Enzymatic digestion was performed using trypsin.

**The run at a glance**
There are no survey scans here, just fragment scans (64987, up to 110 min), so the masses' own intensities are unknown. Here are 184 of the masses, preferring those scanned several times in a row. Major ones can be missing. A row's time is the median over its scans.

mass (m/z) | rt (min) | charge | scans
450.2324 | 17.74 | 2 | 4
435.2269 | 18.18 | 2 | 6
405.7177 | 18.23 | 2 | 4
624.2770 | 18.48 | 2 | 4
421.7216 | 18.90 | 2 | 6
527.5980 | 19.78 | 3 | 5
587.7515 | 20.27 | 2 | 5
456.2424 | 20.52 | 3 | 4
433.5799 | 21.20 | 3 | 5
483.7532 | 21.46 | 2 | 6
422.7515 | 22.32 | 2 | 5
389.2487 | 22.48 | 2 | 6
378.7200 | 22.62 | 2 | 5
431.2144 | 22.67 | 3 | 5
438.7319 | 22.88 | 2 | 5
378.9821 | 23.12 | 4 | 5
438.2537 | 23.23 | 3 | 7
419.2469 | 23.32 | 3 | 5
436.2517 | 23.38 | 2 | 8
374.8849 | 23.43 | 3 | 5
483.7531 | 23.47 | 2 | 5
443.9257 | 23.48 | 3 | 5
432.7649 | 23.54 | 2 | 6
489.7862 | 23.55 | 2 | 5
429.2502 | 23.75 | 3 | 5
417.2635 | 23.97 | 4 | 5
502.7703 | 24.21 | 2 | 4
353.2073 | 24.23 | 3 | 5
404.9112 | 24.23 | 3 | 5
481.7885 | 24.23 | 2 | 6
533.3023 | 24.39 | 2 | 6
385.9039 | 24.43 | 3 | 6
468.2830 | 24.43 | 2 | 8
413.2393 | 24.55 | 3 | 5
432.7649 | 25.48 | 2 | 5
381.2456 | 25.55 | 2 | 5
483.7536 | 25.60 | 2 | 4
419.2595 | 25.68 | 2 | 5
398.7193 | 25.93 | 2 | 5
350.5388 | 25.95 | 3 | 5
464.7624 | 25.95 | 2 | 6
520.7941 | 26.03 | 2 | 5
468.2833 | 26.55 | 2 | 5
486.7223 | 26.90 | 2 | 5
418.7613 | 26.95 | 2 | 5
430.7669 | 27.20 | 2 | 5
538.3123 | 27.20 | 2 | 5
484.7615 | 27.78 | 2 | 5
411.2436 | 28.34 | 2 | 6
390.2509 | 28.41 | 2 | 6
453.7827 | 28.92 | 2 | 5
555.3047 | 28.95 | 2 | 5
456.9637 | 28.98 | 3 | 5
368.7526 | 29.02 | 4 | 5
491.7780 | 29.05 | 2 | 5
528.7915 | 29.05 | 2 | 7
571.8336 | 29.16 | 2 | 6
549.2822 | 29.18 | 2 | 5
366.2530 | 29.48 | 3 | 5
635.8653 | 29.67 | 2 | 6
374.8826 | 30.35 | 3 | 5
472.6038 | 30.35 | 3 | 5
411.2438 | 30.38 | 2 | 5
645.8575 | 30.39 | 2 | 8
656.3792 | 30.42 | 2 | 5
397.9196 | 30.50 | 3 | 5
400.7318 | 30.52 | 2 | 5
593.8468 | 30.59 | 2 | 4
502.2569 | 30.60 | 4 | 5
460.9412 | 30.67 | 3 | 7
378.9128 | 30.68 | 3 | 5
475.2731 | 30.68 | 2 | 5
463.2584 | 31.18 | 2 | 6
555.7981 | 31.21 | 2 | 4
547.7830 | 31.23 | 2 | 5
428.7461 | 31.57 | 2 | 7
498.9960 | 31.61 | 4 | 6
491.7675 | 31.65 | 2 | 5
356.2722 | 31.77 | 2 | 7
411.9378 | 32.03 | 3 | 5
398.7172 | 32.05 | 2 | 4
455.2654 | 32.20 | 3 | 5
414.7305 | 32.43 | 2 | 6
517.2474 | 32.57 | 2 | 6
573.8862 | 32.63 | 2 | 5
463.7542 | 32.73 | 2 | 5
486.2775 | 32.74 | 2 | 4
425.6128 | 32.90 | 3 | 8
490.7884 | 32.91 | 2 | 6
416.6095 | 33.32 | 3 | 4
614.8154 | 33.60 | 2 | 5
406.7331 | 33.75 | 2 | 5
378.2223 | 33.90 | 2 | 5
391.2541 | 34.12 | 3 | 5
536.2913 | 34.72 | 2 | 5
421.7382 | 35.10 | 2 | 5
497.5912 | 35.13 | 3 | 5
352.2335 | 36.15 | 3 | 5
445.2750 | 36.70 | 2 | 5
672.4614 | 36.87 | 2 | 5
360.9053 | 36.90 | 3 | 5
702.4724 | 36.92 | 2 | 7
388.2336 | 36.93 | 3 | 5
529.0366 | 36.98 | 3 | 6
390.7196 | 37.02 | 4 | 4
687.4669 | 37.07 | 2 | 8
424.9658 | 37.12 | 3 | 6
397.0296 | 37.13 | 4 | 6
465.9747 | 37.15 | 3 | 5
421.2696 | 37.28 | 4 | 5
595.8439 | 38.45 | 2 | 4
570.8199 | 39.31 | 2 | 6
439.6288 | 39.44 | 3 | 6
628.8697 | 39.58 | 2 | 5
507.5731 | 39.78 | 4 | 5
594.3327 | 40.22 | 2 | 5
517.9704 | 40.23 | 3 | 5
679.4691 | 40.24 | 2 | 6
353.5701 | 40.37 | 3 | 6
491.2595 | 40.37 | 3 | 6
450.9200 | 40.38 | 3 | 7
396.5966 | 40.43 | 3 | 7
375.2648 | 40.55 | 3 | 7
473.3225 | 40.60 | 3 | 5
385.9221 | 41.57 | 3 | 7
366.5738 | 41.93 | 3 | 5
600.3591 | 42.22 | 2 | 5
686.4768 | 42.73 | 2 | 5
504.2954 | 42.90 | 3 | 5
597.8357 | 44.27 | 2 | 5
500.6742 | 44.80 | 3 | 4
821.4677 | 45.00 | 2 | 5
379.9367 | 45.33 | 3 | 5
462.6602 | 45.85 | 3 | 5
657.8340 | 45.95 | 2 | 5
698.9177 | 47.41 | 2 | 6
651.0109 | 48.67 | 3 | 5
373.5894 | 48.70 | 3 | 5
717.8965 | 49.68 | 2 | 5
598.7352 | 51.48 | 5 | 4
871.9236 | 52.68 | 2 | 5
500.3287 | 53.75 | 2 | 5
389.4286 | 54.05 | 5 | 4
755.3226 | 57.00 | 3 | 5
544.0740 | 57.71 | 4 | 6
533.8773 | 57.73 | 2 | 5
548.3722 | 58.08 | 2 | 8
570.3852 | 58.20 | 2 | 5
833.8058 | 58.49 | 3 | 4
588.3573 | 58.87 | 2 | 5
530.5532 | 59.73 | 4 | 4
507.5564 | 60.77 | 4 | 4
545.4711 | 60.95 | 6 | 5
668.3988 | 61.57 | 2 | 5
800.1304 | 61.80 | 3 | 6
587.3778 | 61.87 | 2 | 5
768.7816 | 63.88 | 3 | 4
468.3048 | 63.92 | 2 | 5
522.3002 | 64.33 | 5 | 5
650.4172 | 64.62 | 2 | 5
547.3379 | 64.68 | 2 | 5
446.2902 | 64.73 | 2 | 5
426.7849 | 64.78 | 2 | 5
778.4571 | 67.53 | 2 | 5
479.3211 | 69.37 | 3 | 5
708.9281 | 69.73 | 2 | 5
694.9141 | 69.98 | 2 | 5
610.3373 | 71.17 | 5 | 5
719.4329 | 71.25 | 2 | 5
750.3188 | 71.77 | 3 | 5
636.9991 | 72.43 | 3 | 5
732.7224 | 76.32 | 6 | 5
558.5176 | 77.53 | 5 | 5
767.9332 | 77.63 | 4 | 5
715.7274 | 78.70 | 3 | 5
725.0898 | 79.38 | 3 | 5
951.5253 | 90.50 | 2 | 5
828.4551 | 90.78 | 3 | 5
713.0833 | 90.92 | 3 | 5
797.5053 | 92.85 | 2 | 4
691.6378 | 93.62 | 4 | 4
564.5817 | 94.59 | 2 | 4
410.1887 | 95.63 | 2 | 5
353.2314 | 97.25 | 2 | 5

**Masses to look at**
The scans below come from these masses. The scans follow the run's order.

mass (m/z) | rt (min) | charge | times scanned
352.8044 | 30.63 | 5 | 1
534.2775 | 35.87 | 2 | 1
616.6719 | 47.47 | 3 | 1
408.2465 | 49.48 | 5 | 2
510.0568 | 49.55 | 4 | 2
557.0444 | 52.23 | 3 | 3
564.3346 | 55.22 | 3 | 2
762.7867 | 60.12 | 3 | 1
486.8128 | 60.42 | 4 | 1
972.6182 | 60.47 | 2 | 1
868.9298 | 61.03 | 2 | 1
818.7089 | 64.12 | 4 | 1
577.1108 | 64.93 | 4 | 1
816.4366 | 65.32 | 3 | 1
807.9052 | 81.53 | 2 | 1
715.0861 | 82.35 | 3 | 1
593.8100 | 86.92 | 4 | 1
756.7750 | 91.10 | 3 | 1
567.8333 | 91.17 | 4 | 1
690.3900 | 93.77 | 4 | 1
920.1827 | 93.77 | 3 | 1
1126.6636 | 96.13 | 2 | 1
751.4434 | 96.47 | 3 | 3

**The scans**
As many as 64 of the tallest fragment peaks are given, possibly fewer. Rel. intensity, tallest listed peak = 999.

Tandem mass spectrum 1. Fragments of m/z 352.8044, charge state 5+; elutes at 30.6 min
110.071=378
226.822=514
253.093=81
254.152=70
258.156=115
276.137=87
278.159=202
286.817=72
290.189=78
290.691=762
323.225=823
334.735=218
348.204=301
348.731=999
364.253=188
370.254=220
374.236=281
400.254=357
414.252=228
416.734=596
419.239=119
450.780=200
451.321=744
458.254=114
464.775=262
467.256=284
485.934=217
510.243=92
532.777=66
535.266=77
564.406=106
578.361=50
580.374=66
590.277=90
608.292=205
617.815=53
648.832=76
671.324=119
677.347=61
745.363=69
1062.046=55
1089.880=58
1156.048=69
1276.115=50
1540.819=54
Shortlist: unidentified

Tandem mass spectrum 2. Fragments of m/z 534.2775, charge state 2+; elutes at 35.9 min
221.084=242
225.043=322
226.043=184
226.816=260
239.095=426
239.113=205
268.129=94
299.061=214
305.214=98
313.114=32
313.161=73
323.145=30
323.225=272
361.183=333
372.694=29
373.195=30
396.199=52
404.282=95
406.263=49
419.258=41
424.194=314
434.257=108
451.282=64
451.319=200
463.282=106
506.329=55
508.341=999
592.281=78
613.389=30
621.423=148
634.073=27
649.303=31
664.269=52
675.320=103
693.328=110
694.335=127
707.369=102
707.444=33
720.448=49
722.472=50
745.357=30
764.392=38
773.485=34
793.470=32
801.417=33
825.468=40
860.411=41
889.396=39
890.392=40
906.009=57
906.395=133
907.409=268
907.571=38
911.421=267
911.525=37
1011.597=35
Shortlist:
1) (tmtpro)-VMGDGER | 0.75
2) another sequence or form | 0.25
Peak annotations: 305.21 [cleaved tag] | 361.18 [y3] | 404.28 [b1] | 664.27 [y6] | 707.37 [b4] | 764.39 [b5]

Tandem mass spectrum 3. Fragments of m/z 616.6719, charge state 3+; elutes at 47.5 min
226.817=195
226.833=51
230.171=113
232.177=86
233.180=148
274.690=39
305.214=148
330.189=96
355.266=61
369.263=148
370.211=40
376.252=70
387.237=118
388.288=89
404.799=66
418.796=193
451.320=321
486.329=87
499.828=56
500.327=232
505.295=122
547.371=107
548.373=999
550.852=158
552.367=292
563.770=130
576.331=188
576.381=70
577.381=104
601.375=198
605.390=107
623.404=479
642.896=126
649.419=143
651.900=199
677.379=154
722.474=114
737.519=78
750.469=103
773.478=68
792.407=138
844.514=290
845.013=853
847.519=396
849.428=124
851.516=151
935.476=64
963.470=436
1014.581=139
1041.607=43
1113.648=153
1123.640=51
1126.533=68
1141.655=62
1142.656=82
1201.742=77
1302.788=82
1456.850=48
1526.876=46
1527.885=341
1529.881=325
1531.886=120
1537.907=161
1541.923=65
Shortlist:
1) (tmtpro)-AEATDGNYVATK(tmtpro) | 0.99
Peak annotations: 305.21 [cleaved tag] | 376.25 [b1] | 451.32 [y1] | 505.30 [b2] | 552.37 [y2] | 576.33 [b3] | 605.39 [y3-H2O] | 623.40 [y3] | 677.38 [b4] | 722.47 [y4] | 792.41 [b5] | 849.43 [b6] | 935.48 [a7] | 963.47 [b7] | 1126.53 [b8]

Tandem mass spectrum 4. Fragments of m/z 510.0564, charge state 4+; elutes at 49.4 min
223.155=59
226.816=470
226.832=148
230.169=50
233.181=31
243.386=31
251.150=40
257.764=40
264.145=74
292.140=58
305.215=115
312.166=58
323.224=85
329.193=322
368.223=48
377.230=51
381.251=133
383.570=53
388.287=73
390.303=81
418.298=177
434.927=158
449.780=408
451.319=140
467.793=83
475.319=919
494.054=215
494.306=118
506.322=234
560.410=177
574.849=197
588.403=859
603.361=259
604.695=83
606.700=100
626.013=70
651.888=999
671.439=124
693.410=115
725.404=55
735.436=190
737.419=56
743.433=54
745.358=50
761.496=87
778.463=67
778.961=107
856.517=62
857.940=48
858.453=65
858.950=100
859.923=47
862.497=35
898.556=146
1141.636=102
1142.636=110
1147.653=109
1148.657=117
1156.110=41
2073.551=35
Shortlist:
1) (tmtpro)-IGIM(ox)PGHIHK(tmtpro)PGR | 0.99
Peak annotations: 223.16 [internal HI-CO] | 251.15 [internal HI] | 292.14 [internal PGH] | 305.22 [cleaved tag] | 312.17 [y3-NH3] | 329.19 [y3] | 381.25 [y4 2+] | 383.57 [y7 3+] | 390.30 [a1] | 418.30 [b1] | 434.93 [y9 3+] | 449.78 [y5 2+] | 475.32 [b2] | 494.05 [prec-CH4SO 4+] | 494.31 [prec-CH4SO 4+ isotope] | 506.32 [y6 2+] | 560.41 [a3] | 574.85 [y7 2+] | 588.40 [b3] | 603.36 [y8 2+] | 651.89 [y9 2+] | 671.44 [b4-CH4SO] | 693.41 [y10-CH4SO 2+] | 725.40 [y10 2+] | 735.44 [b4] | 761.50 [y4] | 898.56 [y5]

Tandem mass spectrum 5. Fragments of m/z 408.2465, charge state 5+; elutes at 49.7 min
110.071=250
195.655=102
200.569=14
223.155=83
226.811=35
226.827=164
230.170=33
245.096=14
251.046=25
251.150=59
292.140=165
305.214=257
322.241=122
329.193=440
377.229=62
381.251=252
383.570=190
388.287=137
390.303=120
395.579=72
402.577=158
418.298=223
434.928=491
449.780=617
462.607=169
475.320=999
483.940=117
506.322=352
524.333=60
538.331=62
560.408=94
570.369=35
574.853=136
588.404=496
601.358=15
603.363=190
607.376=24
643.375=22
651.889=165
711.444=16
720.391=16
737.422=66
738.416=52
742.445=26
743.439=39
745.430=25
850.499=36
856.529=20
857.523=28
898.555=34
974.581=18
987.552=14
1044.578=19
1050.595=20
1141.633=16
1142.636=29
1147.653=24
The same neutral mass as scan 4, at another charge and at about the same time. The peaks in common include that scan's y5, y5 2+, y6 2+, y7 2+, y7 3+, y8 2+, y9 2+ and y9 3+.
Shortlist:
1) (tmtpro)-IGIM(ox)PGHIHK(tmtpro)PGR | 0.99
Peak annotations: 110.07 [Imm-H] | 223.16 [internal HI-CO] | 245.10 [internal M(ox)P] | 251.15 [internal HI] | 292.14 [internal PGH] | 305.21 [cleaved tag] | 329.19 [y3] | 381.25 [y4 2+] | 383.57 [y7 3+] | 390.30 [a1] | 402.58 [y8 3+] | 418.30 [b1] | 434.93 [y9 3+] | 449.78 [y5 2+] | 475.32 [b2] | 483.94 [y10 3+] | 506.32 [y6 2+] | 560.41 [a3] | 570.37 [internal HK(tmtpro)] | 574.85 [y7 2+] | 588.40 [b3] | 603.36 [y8 2+] | 643.38 [y9-NH3 2+] | 651.89 [y9 2+] | 898.56 [y5] | 974.58 [internal PGHIHK(tmtpro)]

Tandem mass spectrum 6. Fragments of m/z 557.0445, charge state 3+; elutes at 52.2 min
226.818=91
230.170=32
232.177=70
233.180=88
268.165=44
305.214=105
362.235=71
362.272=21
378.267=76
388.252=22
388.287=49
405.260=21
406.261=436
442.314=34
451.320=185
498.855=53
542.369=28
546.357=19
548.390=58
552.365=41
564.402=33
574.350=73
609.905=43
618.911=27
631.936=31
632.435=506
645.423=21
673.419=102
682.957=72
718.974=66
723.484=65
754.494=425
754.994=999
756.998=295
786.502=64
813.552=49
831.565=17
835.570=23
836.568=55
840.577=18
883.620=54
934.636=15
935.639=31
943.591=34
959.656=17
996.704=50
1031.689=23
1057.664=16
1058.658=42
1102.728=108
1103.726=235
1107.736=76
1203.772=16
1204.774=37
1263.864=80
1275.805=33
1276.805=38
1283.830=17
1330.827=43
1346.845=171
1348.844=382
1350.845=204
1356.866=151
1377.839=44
Shortlist:
1) (tmtpro)-TPAVIK(tmtpro)K(tmtpro) | 0.98
Peak annotations: 268.17 [internal PAV] | 305.21 [cleaved tag] | 378.27 [a1] | 406.26 [b1] | 442.31 [y2 2+] | 451.32 [y1] | 498.86 [y3 2+] | 546.36 [a3] | 548.39 [y4 2+] | 574.35 [b3] | 609.91 [b6 2+] | 632.44 [y6 2+] | 645.42 [a4] | 673.42 [b4] | 786.50 [b5] | 813.55 [internal PAVIK(tmtpro)] | 883.62 [y2] | 996.70 [y3] | 1263.86 [y6]

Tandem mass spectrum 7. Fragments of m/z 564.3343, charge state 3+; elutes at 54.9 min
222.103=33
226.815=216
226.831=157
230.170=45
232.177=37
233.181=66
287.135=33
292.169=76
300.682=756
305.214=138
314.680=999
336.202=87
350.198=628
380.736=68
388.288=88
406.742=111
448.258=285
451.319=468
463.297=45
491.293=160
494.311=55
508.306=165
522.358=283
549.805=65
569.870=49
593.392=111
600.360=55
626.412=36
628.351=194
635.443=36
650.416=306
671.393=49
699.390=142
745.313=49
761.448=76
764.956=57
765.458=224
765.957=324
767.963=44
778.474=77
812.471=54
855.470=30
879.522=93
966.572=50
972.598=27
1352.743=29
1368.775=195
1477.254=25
Shortlist:
1) (tmtpro)-WHALTQGAAK(tmtpro) | 0.99
Peak annotations: 287.14 [internal TQG] | 305.21 [cleaved tag] | 314.68 [b2 2+] | 350.20 [b3 2+] | 406.74 [b4 2+] | 448.26 [b5-H2O 2+] | 451.32 [y1] | 463.30 [a1] | 491.29 [b1] | 522.36 [y2] | 549.81 [b7 2+] | 593.39 [y3] | 600.36 [a2] | 628.35 [b2] | 650.42 [y4] | 671.39 [a3] | 699.39 [b3] | 761.45 [y5-NH3] | 778.47 [y5] | 812.47 [b4] | 879.52 [y6]

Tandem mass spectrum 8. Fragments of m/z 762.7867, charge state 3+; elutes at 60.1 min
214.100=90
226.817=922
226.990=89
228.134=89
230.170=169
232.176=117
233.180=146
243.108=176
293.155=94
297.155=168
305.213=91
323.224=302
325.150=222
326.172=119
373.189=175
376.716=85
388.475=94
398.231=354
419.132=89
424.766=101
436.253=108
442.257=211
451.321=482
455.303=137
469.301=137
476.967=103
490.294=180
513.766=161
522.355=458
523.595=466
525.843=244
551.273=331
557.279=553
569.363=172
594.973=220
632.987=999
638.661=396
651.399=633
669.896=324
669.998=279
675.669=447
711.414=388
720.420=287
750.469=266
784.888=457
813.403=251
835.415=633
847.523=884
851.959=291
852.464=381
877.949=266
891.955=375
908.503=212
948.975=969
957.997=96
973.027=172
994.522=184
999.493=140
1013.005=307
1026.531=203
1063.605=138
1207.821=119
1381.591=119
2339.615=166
Shortlist: none found

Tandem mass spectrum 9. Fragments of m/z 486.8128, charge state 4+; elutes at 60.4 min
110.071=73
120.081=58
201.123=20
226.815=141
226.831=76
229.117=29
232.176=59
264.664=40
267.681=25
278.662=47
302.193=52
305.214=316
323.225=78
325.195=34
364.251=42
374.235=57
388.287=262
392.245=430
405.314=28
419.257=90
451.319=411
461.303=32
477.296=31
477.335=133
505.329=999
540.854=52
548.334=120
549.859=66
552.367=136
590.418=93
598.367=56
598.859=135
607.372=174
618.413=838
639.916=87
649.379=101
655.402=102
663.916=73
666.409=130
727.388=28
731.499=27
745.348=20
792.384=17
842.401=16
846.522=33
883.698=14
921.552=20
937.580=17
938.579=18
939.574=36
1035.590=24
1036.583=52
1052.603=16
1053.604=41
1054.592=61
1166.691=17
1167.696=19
Shortlist:
1) (tmtpro)-SILIDK(tmtpro)NTK(tmtpro) | 0.99
Peak annotations: 201.12 [internal ID-CO] | 229.12 [internal ID] | 267.68 [y2-H2O 2+] | 305.21 [cleaved tag] | 325.20 [y3-NH3 2+] | 364.25 [a1] | 392.25 [b1] | 451.32 [y1] | 477.34 [a2] | 505.33 [b2] | 540.85 [y4-H2O 2+] | 548.33 [internal DK(tmtpro)] | 549.86 [y4 2+] | 552.37 [y2] | 590.42 [a3] | 598.37 [y5-H2O 2+] | 598.86 [y5-NH3 2+] | 607.37 [y5 2+] | 618.41 [b3] | 639.92 [b6 2+] | 649.38 [y3-NH3] | 655.40 [y6-NH3 2+] | 663.92 [y6 2+] | 666.41 [y3] | 731.50 [b4] | 846.52 [b5]

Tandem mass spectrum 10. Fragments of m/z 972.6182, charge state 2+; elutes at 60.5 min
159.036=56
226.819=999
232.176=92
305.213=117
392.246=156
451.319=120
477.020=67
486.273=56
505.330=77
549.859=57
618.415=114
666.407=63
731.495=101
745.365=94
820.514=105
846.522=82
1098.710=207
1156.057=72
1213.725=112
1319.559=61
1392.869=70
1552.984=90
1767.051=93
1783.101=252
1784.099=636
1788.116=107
Same neutral mass as scan 9, in a different charge state and at about the same time. The peaks in common include scan 9's b1, b2, b3, b4, b5, y1, y3 and y4 2+.
Shortlist:
1) (tmtpro)-SILIDK(tmtpro)NTK(tmtpro) | 0.99
Peak annotations: 305.21 [cleaved tag] | 392.25 [b1] | 451.32 [y1] | 505.33 [b2] | 549.86 [y4 2+] | 618.42 [b3] | 666.41 [y3] | 731.50 [b4] | 846.52 [b5] | 1098.71 [y4] | 1213.73 [y5] | 1392.87 [b7] | 1552.98 [y8]

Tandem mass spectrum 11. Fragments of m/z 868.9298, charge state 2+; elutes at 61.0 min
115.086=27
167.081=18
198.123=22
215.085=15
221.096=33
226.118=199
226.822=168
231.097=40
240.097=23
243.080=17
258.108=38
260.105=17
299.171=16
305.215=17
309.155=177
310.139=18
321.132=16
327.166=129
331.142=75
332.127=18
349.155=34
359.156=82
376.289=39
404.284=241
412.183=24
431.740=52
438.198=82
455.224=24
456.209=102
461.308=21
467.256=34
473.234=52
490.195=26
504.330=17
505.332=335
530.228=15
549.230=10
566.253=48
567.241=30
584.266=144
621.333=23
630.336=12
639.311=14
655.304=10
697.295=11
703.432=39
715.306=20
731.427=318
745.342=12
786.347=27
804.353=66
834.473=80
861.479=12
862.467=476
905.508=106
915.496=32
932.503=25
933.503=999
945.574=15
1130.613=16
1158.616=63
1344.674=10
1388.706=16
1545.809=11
Shortlist:
1) (tmtpro)-VTPEMAPQTEQMA | 0.99
Peak annotations: 198.12 [internal PQ-CO] | 221.10 [y2] | 226.12 [internal PQ] | 231.10 [internal TE] | 240.10 [internal EQ-H2O] | 258.11 [internal EQ] | 260.11 [internal QM] | 305.22 [cleaved tag] | 309.16 [internal PQT-H2O] | 327.17 [internal PQT] | 331.14 [y3-H2O] | 332.13 [y3-NH3] | 349.16 [y3] | 359.16 [internal QTE] | 376.29 [a1] | 404.28 [b1] | 456.21 [internal PQTE] | 490.20 [internal TEQM] | 505.33 [b2] | 584.27 [internal PQTEQ] | 703.43 [a4] | 715.31 [internal PQTEQM] | 731.43 [b4] | 786.35 [y7-H2O] | 804.35 [y7] | 834.47 [a5] | 862.47 [b5] | 905.51 [a6] | 915.50 [b6-H2O] | 933.50 [b6] | 1130.61 [a8] | 1158.62 [b8] | 1388.71 [b10]

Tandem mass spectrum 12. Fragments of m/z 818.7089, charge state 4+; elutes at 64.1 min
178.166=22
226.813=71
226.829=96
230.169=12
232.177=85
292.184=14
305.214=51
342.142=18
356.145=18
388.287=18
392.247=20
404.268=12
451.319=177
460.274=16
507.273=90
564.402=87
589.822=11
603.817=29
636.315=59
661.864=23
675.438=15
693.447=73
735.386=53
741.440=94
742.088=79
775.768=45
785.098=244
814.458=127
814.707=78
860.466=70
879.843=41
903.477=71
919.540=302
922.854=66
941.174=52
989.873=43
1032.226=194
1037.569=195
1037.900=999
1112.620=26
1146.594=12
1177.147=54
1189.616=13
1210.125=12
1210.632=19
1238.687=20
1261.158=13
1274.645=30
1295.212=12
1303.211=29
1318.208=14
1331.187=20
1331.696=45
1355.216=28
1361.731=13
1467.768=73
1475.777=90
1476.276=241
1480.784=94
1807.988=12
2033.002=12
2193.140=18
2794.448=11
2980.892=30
Shortlist:
1) (tmtpro)-SDEVLSDRVNASTLK(tmtpro)EPEEIK(tmtpro) | 0.99
Peak annotations: 305.21 [cleaved tag] | 356.15 [internal EPE] | 392.25 [b1] | 451.32 [y1] | 460.27 [y5 2+] | 507.27 [b2] | 564.40 [y2] | 603.82 [b8 2+] | 636.32 [b3] | 675.44 [y3-H2O] | 693.45 [y3] | 735.39 [b4] | 741.44 [y14 3+] | 742.09 [b15 3+] | 785.10 [b16 3+] | 814.46 [prec-NH3 4+] | 814.71 [prec-NH3 4+ isotope] | 860.47 [b18 3+] | 903.48 [b19 3+] | 919.54 [y5] | 941.17 [b20 3+] | 1112.62 [b15 2+] | 1177.15 [b16 2+]

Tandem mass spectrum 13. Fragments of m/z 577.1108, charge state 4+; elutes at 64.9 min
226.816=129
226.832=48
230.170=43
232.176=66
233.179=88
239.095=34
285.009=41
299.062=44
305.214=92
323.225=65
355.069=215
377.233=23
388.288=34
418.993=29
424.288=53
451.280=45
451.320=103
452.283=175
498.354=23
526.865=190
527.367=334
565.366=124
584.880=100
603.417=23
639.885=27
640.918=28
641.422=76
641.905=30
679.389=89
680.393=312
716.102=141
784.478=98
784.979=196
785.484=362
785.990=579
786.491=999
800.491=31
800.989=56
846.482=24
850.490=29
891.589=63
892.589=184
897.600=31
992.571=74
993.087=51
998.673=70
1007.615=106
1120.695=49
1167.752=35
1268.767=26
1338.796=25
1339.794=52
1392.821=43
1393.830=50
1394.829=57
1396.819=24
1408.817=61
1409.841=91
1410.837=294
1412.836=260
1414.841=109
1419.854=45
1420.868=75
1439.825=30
Shortlist:
1) (tmtpro)-FIAPGLYAK(tmtpro)ERK(tmtpro) | 0.60
2) another sequence or form | 0.40
Peak annotations: 305.21 [cleaved tag] | 424.29 [a1] | 451.32 [y1] | 452.28 [b1] | 565.37 [b2] | 584.88 [y4 2+] | 785.48 [b9 2+] | 785.99 [b9 2+ isotope] | 786.49 [b9 2+ 2nd isotope]

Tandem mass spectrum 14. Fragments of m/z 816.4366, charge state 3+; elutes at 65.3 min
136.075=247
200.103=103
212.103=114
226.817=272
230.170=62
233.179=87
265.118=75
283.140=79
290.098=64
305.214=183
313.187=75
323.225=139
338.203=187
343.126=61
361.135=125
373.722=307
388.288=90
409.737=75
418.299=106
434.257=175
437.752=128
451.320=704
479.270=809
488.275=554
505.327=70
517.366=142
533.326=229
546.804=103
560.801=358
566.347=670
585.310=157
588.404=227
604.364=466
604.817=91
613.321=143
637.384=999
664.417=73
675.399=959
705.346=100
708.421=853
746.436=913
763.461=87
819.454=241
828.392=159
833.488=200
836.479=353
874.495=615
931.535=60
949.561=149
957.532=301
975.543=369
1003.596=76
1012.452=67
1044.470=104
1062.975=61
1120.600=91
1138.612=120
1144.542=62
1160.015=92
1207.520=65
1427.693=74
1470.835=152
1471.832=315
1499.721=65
Shortlist:
1) (tmtpro)-EVAAAQTYSSDALQAADK(tmtpro) | 0.99
Peak annotations: 136.08 [Imm-Y] | 200.10 [internal AQ] | 265.12 [internal TY] | 290.10 [internal SSD] | 305.21 [cleaved tag] | 313.19 [internal ALQ] | 361.14 [internal SSDA] | 409.74 [y5-H2O 2+] | 434.26 [b1] | 451.32 [y1] | 505.33 [a2] | 533.33 [b2] | 566.35 [y2] | 604.36 [b3] | 637.38 [y3] | 675.40 [b4] | 708.42 [y4] | 746.44 [b5] | 819.45 [y5-NH3] | 836.48 [y5] | 874.50 [b6] | 949.56 [y6] | 957.53 [b7-H2O] | 975.54 [b7] | 1120.60 [b8-H2O] | 1138.61 [b8] | 1427.69 [b11]

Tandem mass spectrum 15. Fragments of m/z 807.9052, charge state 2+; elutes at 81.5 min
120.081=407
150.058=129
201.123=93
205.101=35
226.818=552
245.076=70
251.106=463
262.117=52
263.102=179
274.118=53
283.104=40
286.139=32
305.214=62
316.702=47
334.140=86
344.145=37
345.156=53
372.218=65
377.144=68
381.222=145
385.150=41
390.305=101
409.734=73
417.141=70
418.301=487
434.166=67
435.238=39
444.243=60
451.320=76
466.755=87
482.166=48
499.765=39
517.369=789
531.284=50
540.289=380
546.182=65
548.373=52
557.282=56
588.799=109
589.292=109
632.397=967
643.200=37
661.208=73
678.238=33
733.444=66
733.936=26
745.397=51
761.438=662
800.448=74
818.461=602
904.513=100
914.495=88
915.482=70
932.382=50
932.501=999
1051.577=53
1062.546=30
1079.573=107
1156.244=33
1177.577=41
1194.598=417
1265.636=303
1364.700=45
Shortlist:
1) (tmtpro)-LVDEGNFDAVTM | 0.99
Peak annotations: 120.08 [Imm-F] | 150.06 [y1] | 201.12 [internal VT] | 245.08 [internal DE] | 251.11 [y2] | 262.12 [internal NF] | 263.10 [internal FD] | 286.14 [internal DAV] | 305.21 [cleaved tag] | 334.14 [internal FDA] | 344.15 [internal VDE] | 377.14 [internal NFD] | 390.31 [a1] | 418.30 [b1] | 434.17 [internal GNFD] | 517.37 [b2] | 632.40 [b3] | 733.44 [a4] | 761.44 [b4] | 800.45 [b5-H2O] | 818.46 [b5] | 904.51 [a6] | 914.50 [b6-H2O] | 915.48 [b6-NH3] | 932.50 [b6] | 1051.58 [a7] | 1062.55 [b7-NH3] | 1079.57 [b7] | 1177.58 [b8-NH3] | 1194.60 [b8] | 1265.64 [b9] | 1364.70 [b10]

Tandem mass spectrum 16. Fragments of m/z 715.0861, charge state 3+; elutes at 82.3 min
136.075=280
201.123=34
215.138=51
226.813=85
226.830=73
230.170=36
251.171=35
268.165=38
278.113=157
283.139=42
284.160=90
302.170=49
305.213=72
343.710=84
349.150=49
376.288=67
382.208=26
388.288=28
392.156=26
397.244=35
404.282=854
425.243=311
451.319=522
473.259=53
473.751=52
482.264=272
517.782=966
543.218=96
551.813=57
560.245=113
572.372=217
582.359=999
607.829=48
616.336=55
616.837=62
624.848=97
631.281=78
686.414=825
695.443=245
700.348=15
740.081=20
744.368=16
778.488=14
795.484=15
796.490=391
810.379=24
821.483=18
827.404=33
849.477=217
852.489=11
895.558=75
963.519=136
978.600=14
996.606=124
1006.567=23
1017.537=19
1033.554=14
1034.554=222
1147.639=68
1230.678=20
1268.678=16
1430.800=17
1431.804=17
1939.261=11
Shortlist:
1) (tmtpro)-VPANYNAITVTIMK(tmtpro) | 0.99
Peak annotations: 136.08 [Imm-Y] | 201.12 [internal TV] | 215.14 [internal IT] | 278.11 [internal NY] | 283.14 [internal PAN] | 284.16 [internal TVT-H2O] | 302.17 [internal TVT] | 305.21 [cleaved tag] | 349.15 [internal ANY] | 376.29 [a1] | 392.16 [internal NYN] | 404.28 [b1] | 451.32 [y1] | 560.25 [internal PANYN] | 572.37 [b3] | 582.36 [y2] | 631.28 [internal PANYNA] | 686.41 [b4] | 695.44 [y3] | 796.49 [y4] | 821.48 [a5] | 849.48 [b5] | 895.56 [y5] | 963.52 [b6] | 978.60 [y6-H2O] | 996.61 [y6] | 1006.57 [a7] | 1017.54 [b7-NH3] | 1034.55 [b7] | 1147.64 [b8] | 1230.68 [b9-H2O] | 1430.80 [b11-H2O] | 1431.80 [b11-H2O isotope]

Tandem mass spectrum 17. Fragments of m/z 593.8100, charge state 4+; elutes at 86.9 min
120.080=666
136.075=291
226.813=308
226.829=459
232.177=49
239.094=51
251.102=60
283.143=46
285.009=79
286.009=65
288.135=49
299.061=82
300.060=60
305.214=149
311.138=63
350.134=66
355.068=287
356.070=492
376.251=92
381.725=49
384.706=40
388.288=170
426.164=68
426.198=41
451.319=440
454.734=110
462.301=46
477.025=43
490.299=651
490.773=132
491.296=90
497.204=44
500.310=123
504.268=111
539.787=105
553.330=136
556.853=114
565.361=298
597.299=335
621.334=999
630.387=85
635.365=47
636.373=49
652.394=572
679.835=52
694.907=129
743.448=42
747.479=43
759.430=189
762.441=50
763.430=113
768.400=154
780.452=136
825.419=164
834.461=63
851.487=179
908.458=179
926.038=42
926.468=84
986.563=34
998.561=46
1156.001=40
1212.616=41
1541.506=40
Shortlist:
1) (tmtpro)-ANMFGTVADYFAQSNK(tmtpro) | 0.99
Peak annotations: 120.08 [Imm-F] | 136.08 [Imm-Y] | 283.14 [internal YF-CO] | 305.21 [cleaved tag] | 311.14 [internal YF] | 350.13 [internal ADY] | 376.25 [b1] | 381.73 [y4-H2O 2+] | 426.16 [internal DYF] | 451.32 [y1] | 462.30 [a2] | 490.30 [b2] | 490.77 [y6-H2O 2+] | 497.20 [internal ADYF] | 565.36 [y2] | 621.33 [b3] | 635.37 [y3-NH3] | 652.39 [y3] | 762.44 [y4-H2O] | 763.43 [y4-NH3] | 768.40 [b4] | 780.45 [y4] | 825.42 [b5] | 834.46 [y5-NH3] | 851.49 [y5] | 908.46 [b6-H2O] | 926.47 [b6] | 998.56 [y6]

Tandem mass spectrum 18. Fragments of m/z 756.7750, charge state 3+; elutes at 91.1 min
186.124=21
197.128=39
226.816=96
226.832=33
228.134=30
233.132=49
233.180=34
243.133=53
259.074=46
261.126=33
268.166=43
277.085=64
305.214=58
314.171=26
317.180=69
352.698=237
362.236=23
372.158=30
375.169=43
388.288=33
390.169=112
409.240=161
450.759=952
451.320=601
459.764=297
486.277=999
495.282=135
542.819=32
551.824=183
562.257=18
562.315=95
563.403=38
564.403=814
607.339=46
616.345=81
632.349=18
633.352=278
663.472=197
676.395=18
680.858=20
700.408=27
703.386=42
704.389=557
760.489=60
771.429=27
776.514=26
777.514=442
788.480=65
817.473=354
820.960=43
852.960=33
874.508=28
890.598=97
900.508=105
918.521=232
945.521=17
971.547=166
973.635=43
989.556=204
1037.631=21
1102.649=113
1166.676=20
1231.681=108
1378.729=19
Shortlist:
1) (tmtpro)-GAEAALTALEM(ox)INVLK(tmtpro) | 0.99
Peak annotations: 228.13 [internal IN] | 233.13 [internal M(ox)I-CO] | 243.13 [internal LE] | 259.07 [internal EM(ox)-H2O] | 261.13 [internal M(ox)I] | 277.09 [internal EM(ox)] | 305.21 [cleaved tag] | 314.17 [internal ALE] | 362.24 [b1] | 372.16 [internal LEM(ox)-H2O] | 375.17 [internal M(ox)IN] | 390.17 [internal LEM(ox)] | 451.32 [y1] | 562.32 [b3] | 564.40 [y2] | 633.35 [b4] | 663.47 [y3] | 676.40 [a5] | 704.39 [b5] | 760.49 [y4-NH3] | 777.51 [y4] | 817.47 [b6] | 890.60 [y5] | 900.51 [b7-H2O] | 918.52 [b7] | 971.55 [b8-H2O] | 973.64 [y6-CH4SO] | 989.56 [b8] | 1037.63 [y6] | 1102.65 [b9] | 1166.68 [y7] | 1231.68 [b10] | 1378.73 [b11]

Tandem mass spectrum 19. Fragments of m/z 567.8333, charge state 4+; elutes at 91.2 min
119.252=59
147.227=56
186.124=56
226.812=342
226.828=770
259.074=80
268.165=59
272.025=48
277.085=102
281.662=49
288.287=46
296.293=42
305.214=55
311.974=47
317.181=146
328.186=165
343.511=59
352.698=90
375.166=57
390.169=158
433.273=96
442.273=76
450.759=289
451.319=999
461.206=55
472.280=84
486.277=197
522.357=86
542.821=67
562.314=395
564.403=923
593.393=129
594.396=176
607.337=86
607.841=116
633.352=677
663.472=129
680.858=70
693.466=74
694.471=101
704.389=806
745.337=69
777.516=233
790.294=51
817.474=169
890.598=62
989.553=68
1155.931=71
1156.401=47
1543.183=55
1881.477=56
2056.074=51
The same neutral mass as scan 18, in a different charge state and at about the same time. Recurring here: that scan's b5, b6, b8, y1, y2, y3, y4 and y5.
Shortlist:
1) (tmtpro)-GAEAALTALEM(ox)INVLK(tmtpro) | 0.99
Peak annotations: 259.07 [internal EM(ox)-H2O] | 277.09 [internal EM(ox)] | 305.21 [cleaved tag] | 375.17 [internal M(ox)IN] | 390.17 [internal LEM(ox)] | 433.27 [b2] | 451.32 [y1] | 461.21 [internal ALEM(ox)] | 562.31 [b3] | 564.40 [y2] | 633.35 [b4] | 663.47 [y3] | 704.39 [b5] | 777.52 [y4] | 817.47 [b6] | 890.60 [y5] | 989.55 [b8]

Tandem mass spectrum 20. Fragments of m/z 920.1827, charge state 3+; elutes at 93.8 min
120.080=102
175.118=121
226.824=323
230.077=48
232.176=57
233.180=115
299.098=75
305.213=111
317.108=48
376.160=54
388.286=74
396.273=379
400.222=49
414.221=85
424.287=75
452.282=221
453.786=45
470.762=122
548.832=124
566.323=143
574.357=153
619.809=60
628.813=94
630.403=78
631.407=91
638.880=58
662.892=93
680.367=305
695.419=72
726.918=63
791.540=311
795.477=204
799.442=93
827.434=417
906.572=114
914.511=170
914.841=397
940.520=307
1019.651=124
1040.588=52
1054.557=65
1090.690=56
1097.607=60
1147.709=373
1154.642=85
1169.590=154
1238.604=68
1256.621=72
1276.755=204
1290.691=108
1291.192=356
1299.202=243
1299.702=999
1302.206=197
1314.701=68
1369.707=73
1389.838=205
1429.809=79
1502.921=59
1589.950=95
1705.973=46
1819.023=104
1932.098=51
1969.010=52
Shortlist:
1) (tmtpro)-FNNFINDSLLEGAIDALK(tmtpro)R | 0.99
Peak annotations: 120.08 [Imm-F] | 175.12 [y1] | 230.08 [internal ND] | 299.10 [internal NDS-H2O] | 305.21 [cleaved tag] | 317.11 [internal NDS] | 376.16 [internal NNF] | 396.27 [y4 2+] | 424.29 [a1] | 452.28 [b1] | 453.79 [y5 2+] | 566.32 [b2] | 574.36 [y8 2+] | 638.88 [y9 2+] | 680.37 [b3] | 695.42 [y10 2+] | 791.54 [y4] | 795.48 [y12 2+] | 799.44 [a4] | 827.43 [b4] | 906.57 [y5] | 914.51 [prec-NH3 3+] | 914.84 [prec-NH3 3+ isotope] | 940.52 [b5] | 1019.65 [y6] | 1054.56 [b6] | 1090.69 [y7] | 1147.71 [y8] | 1169.59 [b7] | 1238.60 [b8-H2O] | 1256.62 [b8] | 1276.76 [y9] | 1369.71 [b9] | 1389.84 [y10] | 1502.92 [y11] | 1589.95 [y12] | 1819.02 [y14] | 1932.10 [y15]

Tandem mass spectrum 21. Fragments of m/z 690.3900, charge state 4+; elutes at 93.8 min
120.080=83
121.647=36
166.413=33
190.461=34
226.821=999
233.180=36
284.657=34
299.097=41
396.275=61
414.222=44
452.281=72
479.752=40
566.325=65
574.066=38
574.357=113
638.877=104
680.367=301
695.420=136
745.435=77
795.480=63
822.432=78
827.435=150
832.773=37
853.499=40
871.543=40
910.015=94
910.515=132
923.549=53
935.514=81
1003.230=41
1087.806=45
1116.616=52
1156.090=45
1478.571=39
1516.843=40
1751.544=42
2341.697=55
Same neutral mass as scan 20, at another charge and at about the same time. Recurring here: that scan's b2, b3, b4, y4 2+, y8 2+, y9 2+, y10 2+ and y12 2+.
Shortlist:
1) (tmtpro)-FNNFINDSLLEGAIDALK(tmtpro)R | 0.99
Peak annotations: 120.08 [Imm-F] | 396.28 [y4 2+] | 452.28 [b1] | 566.33 [b2] | 574.36 [y8 2+] | 638.88 [y9 2+] | 680.37 [b3] | 695.42 [y10 2+] | 795.48 [y12 2+] | 827.44 [b4] | 910.02 [y14 2+] | 910.52 [y14 2+ isotope]

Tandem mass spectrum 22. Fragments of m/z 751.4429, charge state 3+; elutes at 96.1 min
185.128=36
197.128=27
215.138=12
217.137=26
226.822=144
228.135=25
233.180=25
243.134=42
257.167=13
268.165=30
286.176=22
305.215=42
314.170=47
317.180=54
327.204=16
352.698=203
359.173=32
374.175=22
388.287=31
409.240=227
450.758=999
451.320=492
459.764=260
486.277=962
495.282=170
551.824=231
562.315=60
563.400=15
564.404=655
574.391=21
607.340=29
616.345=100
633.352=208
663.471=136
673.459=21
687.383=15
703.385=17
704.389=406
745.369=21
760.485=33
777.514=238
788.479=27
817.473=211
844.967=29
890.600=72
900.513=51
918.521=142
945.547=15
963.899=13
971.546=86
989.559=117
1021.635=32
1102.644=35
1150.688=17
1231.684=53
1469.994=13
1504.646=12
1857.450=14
Against scan 18, this peptide measures about 16.00 Da lighter. The peaks in common include scan 18's b8, b9, b10, y1, y2, y3, y4 and y5. Shifted by that mass: scan 18's y6 to 1021.64, y7 to 1150.69.
Shortlist:
1) (tmtpro)-GAEAALTALEMINVLK(tmtpro) | 0.99
Peak annotations: 185.13 [internal AL] | 197.13 [internal LT-H2O] | 215.14 [internal LT] | 228.14 [internal IN] | 243.13 [internal LE] | 268.17 [internal ALT-H2O] | 286.18 [internal ALT] | 305.22 [cleaved tag] | 314.17 [internal ALE] | 327.20 [internal INV] | 359.17 [internal MIN] | 374.18 [internal LEM] | 451.32 [y1] | 562.32 [b3] | 564.40 [y2] | 633.35 [b4] | 663.47 [y3] | 704.39 [b5] | 760.49 [y4-NH3] | 777.51 [y4] | 817.47 [b6] | 890.60 [y5] | 900.51 [b7-H2O] | 918.52 [b7] | 971.55 [b8-H2O] | 989.56 [b8] | 1021.64 [y6] | 1102.64 [b9] | 1150.69 [y7] | 1231.68 [b10]

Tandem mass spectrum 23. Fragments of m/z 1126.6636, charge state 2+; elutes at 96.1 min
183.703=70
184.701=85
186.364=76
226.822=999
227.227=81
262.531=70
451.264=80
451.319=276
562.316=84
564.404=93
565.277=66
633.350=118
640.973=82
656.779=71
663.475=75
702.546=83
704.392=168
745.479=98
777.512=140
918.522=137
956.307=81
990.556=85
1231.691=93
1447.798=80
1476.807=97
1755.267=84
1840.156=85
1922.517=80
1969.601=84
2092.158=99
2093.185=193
Same neutral mass as scan 22, at another charge and at about the same time. The peaks in common include scan 22's b4, b5, b7, b10, y1, y2, y3 and y4.
Shortlist:
1) (tmtpro)-GAEAALTALEMINVLK(tmtpro) | 0.99
Peak annotations: 451.32 [y1] | 562.32 [b3] | 564.40 [y2] | 633.35 [b4] | 663.48 [y3] | 704.39 [b5] | 777.51 [y4] | 918.52 [b7] | 1231.69 [b10]

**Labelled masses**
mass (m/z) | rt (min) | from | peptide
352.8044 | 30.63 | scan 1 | unknown
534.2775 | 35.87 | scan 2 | (tmtpro)-VMGDGER (uncertain)
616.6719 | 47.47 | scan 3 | (tmtpro)-AEATDGNYVATK(tmtpro)
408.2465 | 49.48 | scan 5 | (tmtpro)-IGIM(ox)PGHIHK(tmtpro)PGR
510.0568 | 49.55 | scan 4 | (tmtpro)-IGIM(ox)PGHIHK(tmtpro)PGR
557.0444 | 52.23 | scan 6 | (tmtpro)-TPAVIK(tmtpro)K(tmtpro)
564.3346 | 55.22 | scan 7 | (tmtpro)-WHALTQGAAK(tmtpro)
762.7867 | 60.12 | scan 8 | unknown
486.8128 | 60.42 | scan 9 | (tmtpro)-SILIDK(tmtpro)NTK(tmtpro)
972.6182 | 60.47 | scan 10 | (tmtpro)-SILIDK(tmtpro)NTK(tmtpro)
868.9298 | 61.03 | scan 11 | (tmtpro)-VTPEMAPQTEQMA
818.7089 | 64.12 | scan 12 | (tmtpro)-SDEVLSDRVNASTLK(tmtpro)EPEEIK(tmtpro)
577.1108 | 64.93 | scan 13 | (tmtpro)-FIAPGLYAK(tmtpro)ERK(tmtpro) (uncertain)
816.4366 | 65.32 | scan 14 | (tmtpro)-EVAAAQTYSSDALQAADK(tmtpro)
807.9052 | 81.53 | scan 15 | (tmtpro)-LVDEGNFDAVTM
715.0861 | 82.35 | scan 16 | (tmtpro)-VPANYNAITVTIMK(tmtpro)
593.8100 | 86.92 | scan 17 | (tmtpro)-ANMFGTVADYFAQSNK(tmtpro)
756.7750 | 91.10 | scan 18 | (tmtpro)-GAEAALTALEM(ox)INVLK(tmtpro)
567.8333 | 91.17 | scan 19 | (tmtpro)-GAEAALTALEM(ox)INVLK(tmtpro)
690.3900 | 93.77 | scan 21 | (tmtpro)-FNNFINDSLLEGAIDALK(tmtpro)R
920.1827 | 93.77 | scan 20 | (tmtpro)-FNNFINDSLLEGAIDALK(tmtpro)R
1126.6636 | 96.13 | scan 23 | (tmtpro)-GAEAALTALEMINVLK(tmtpro)
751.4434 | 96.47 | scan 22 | (tmtpro)-GAEAALTALEMINVLK(tmtpro)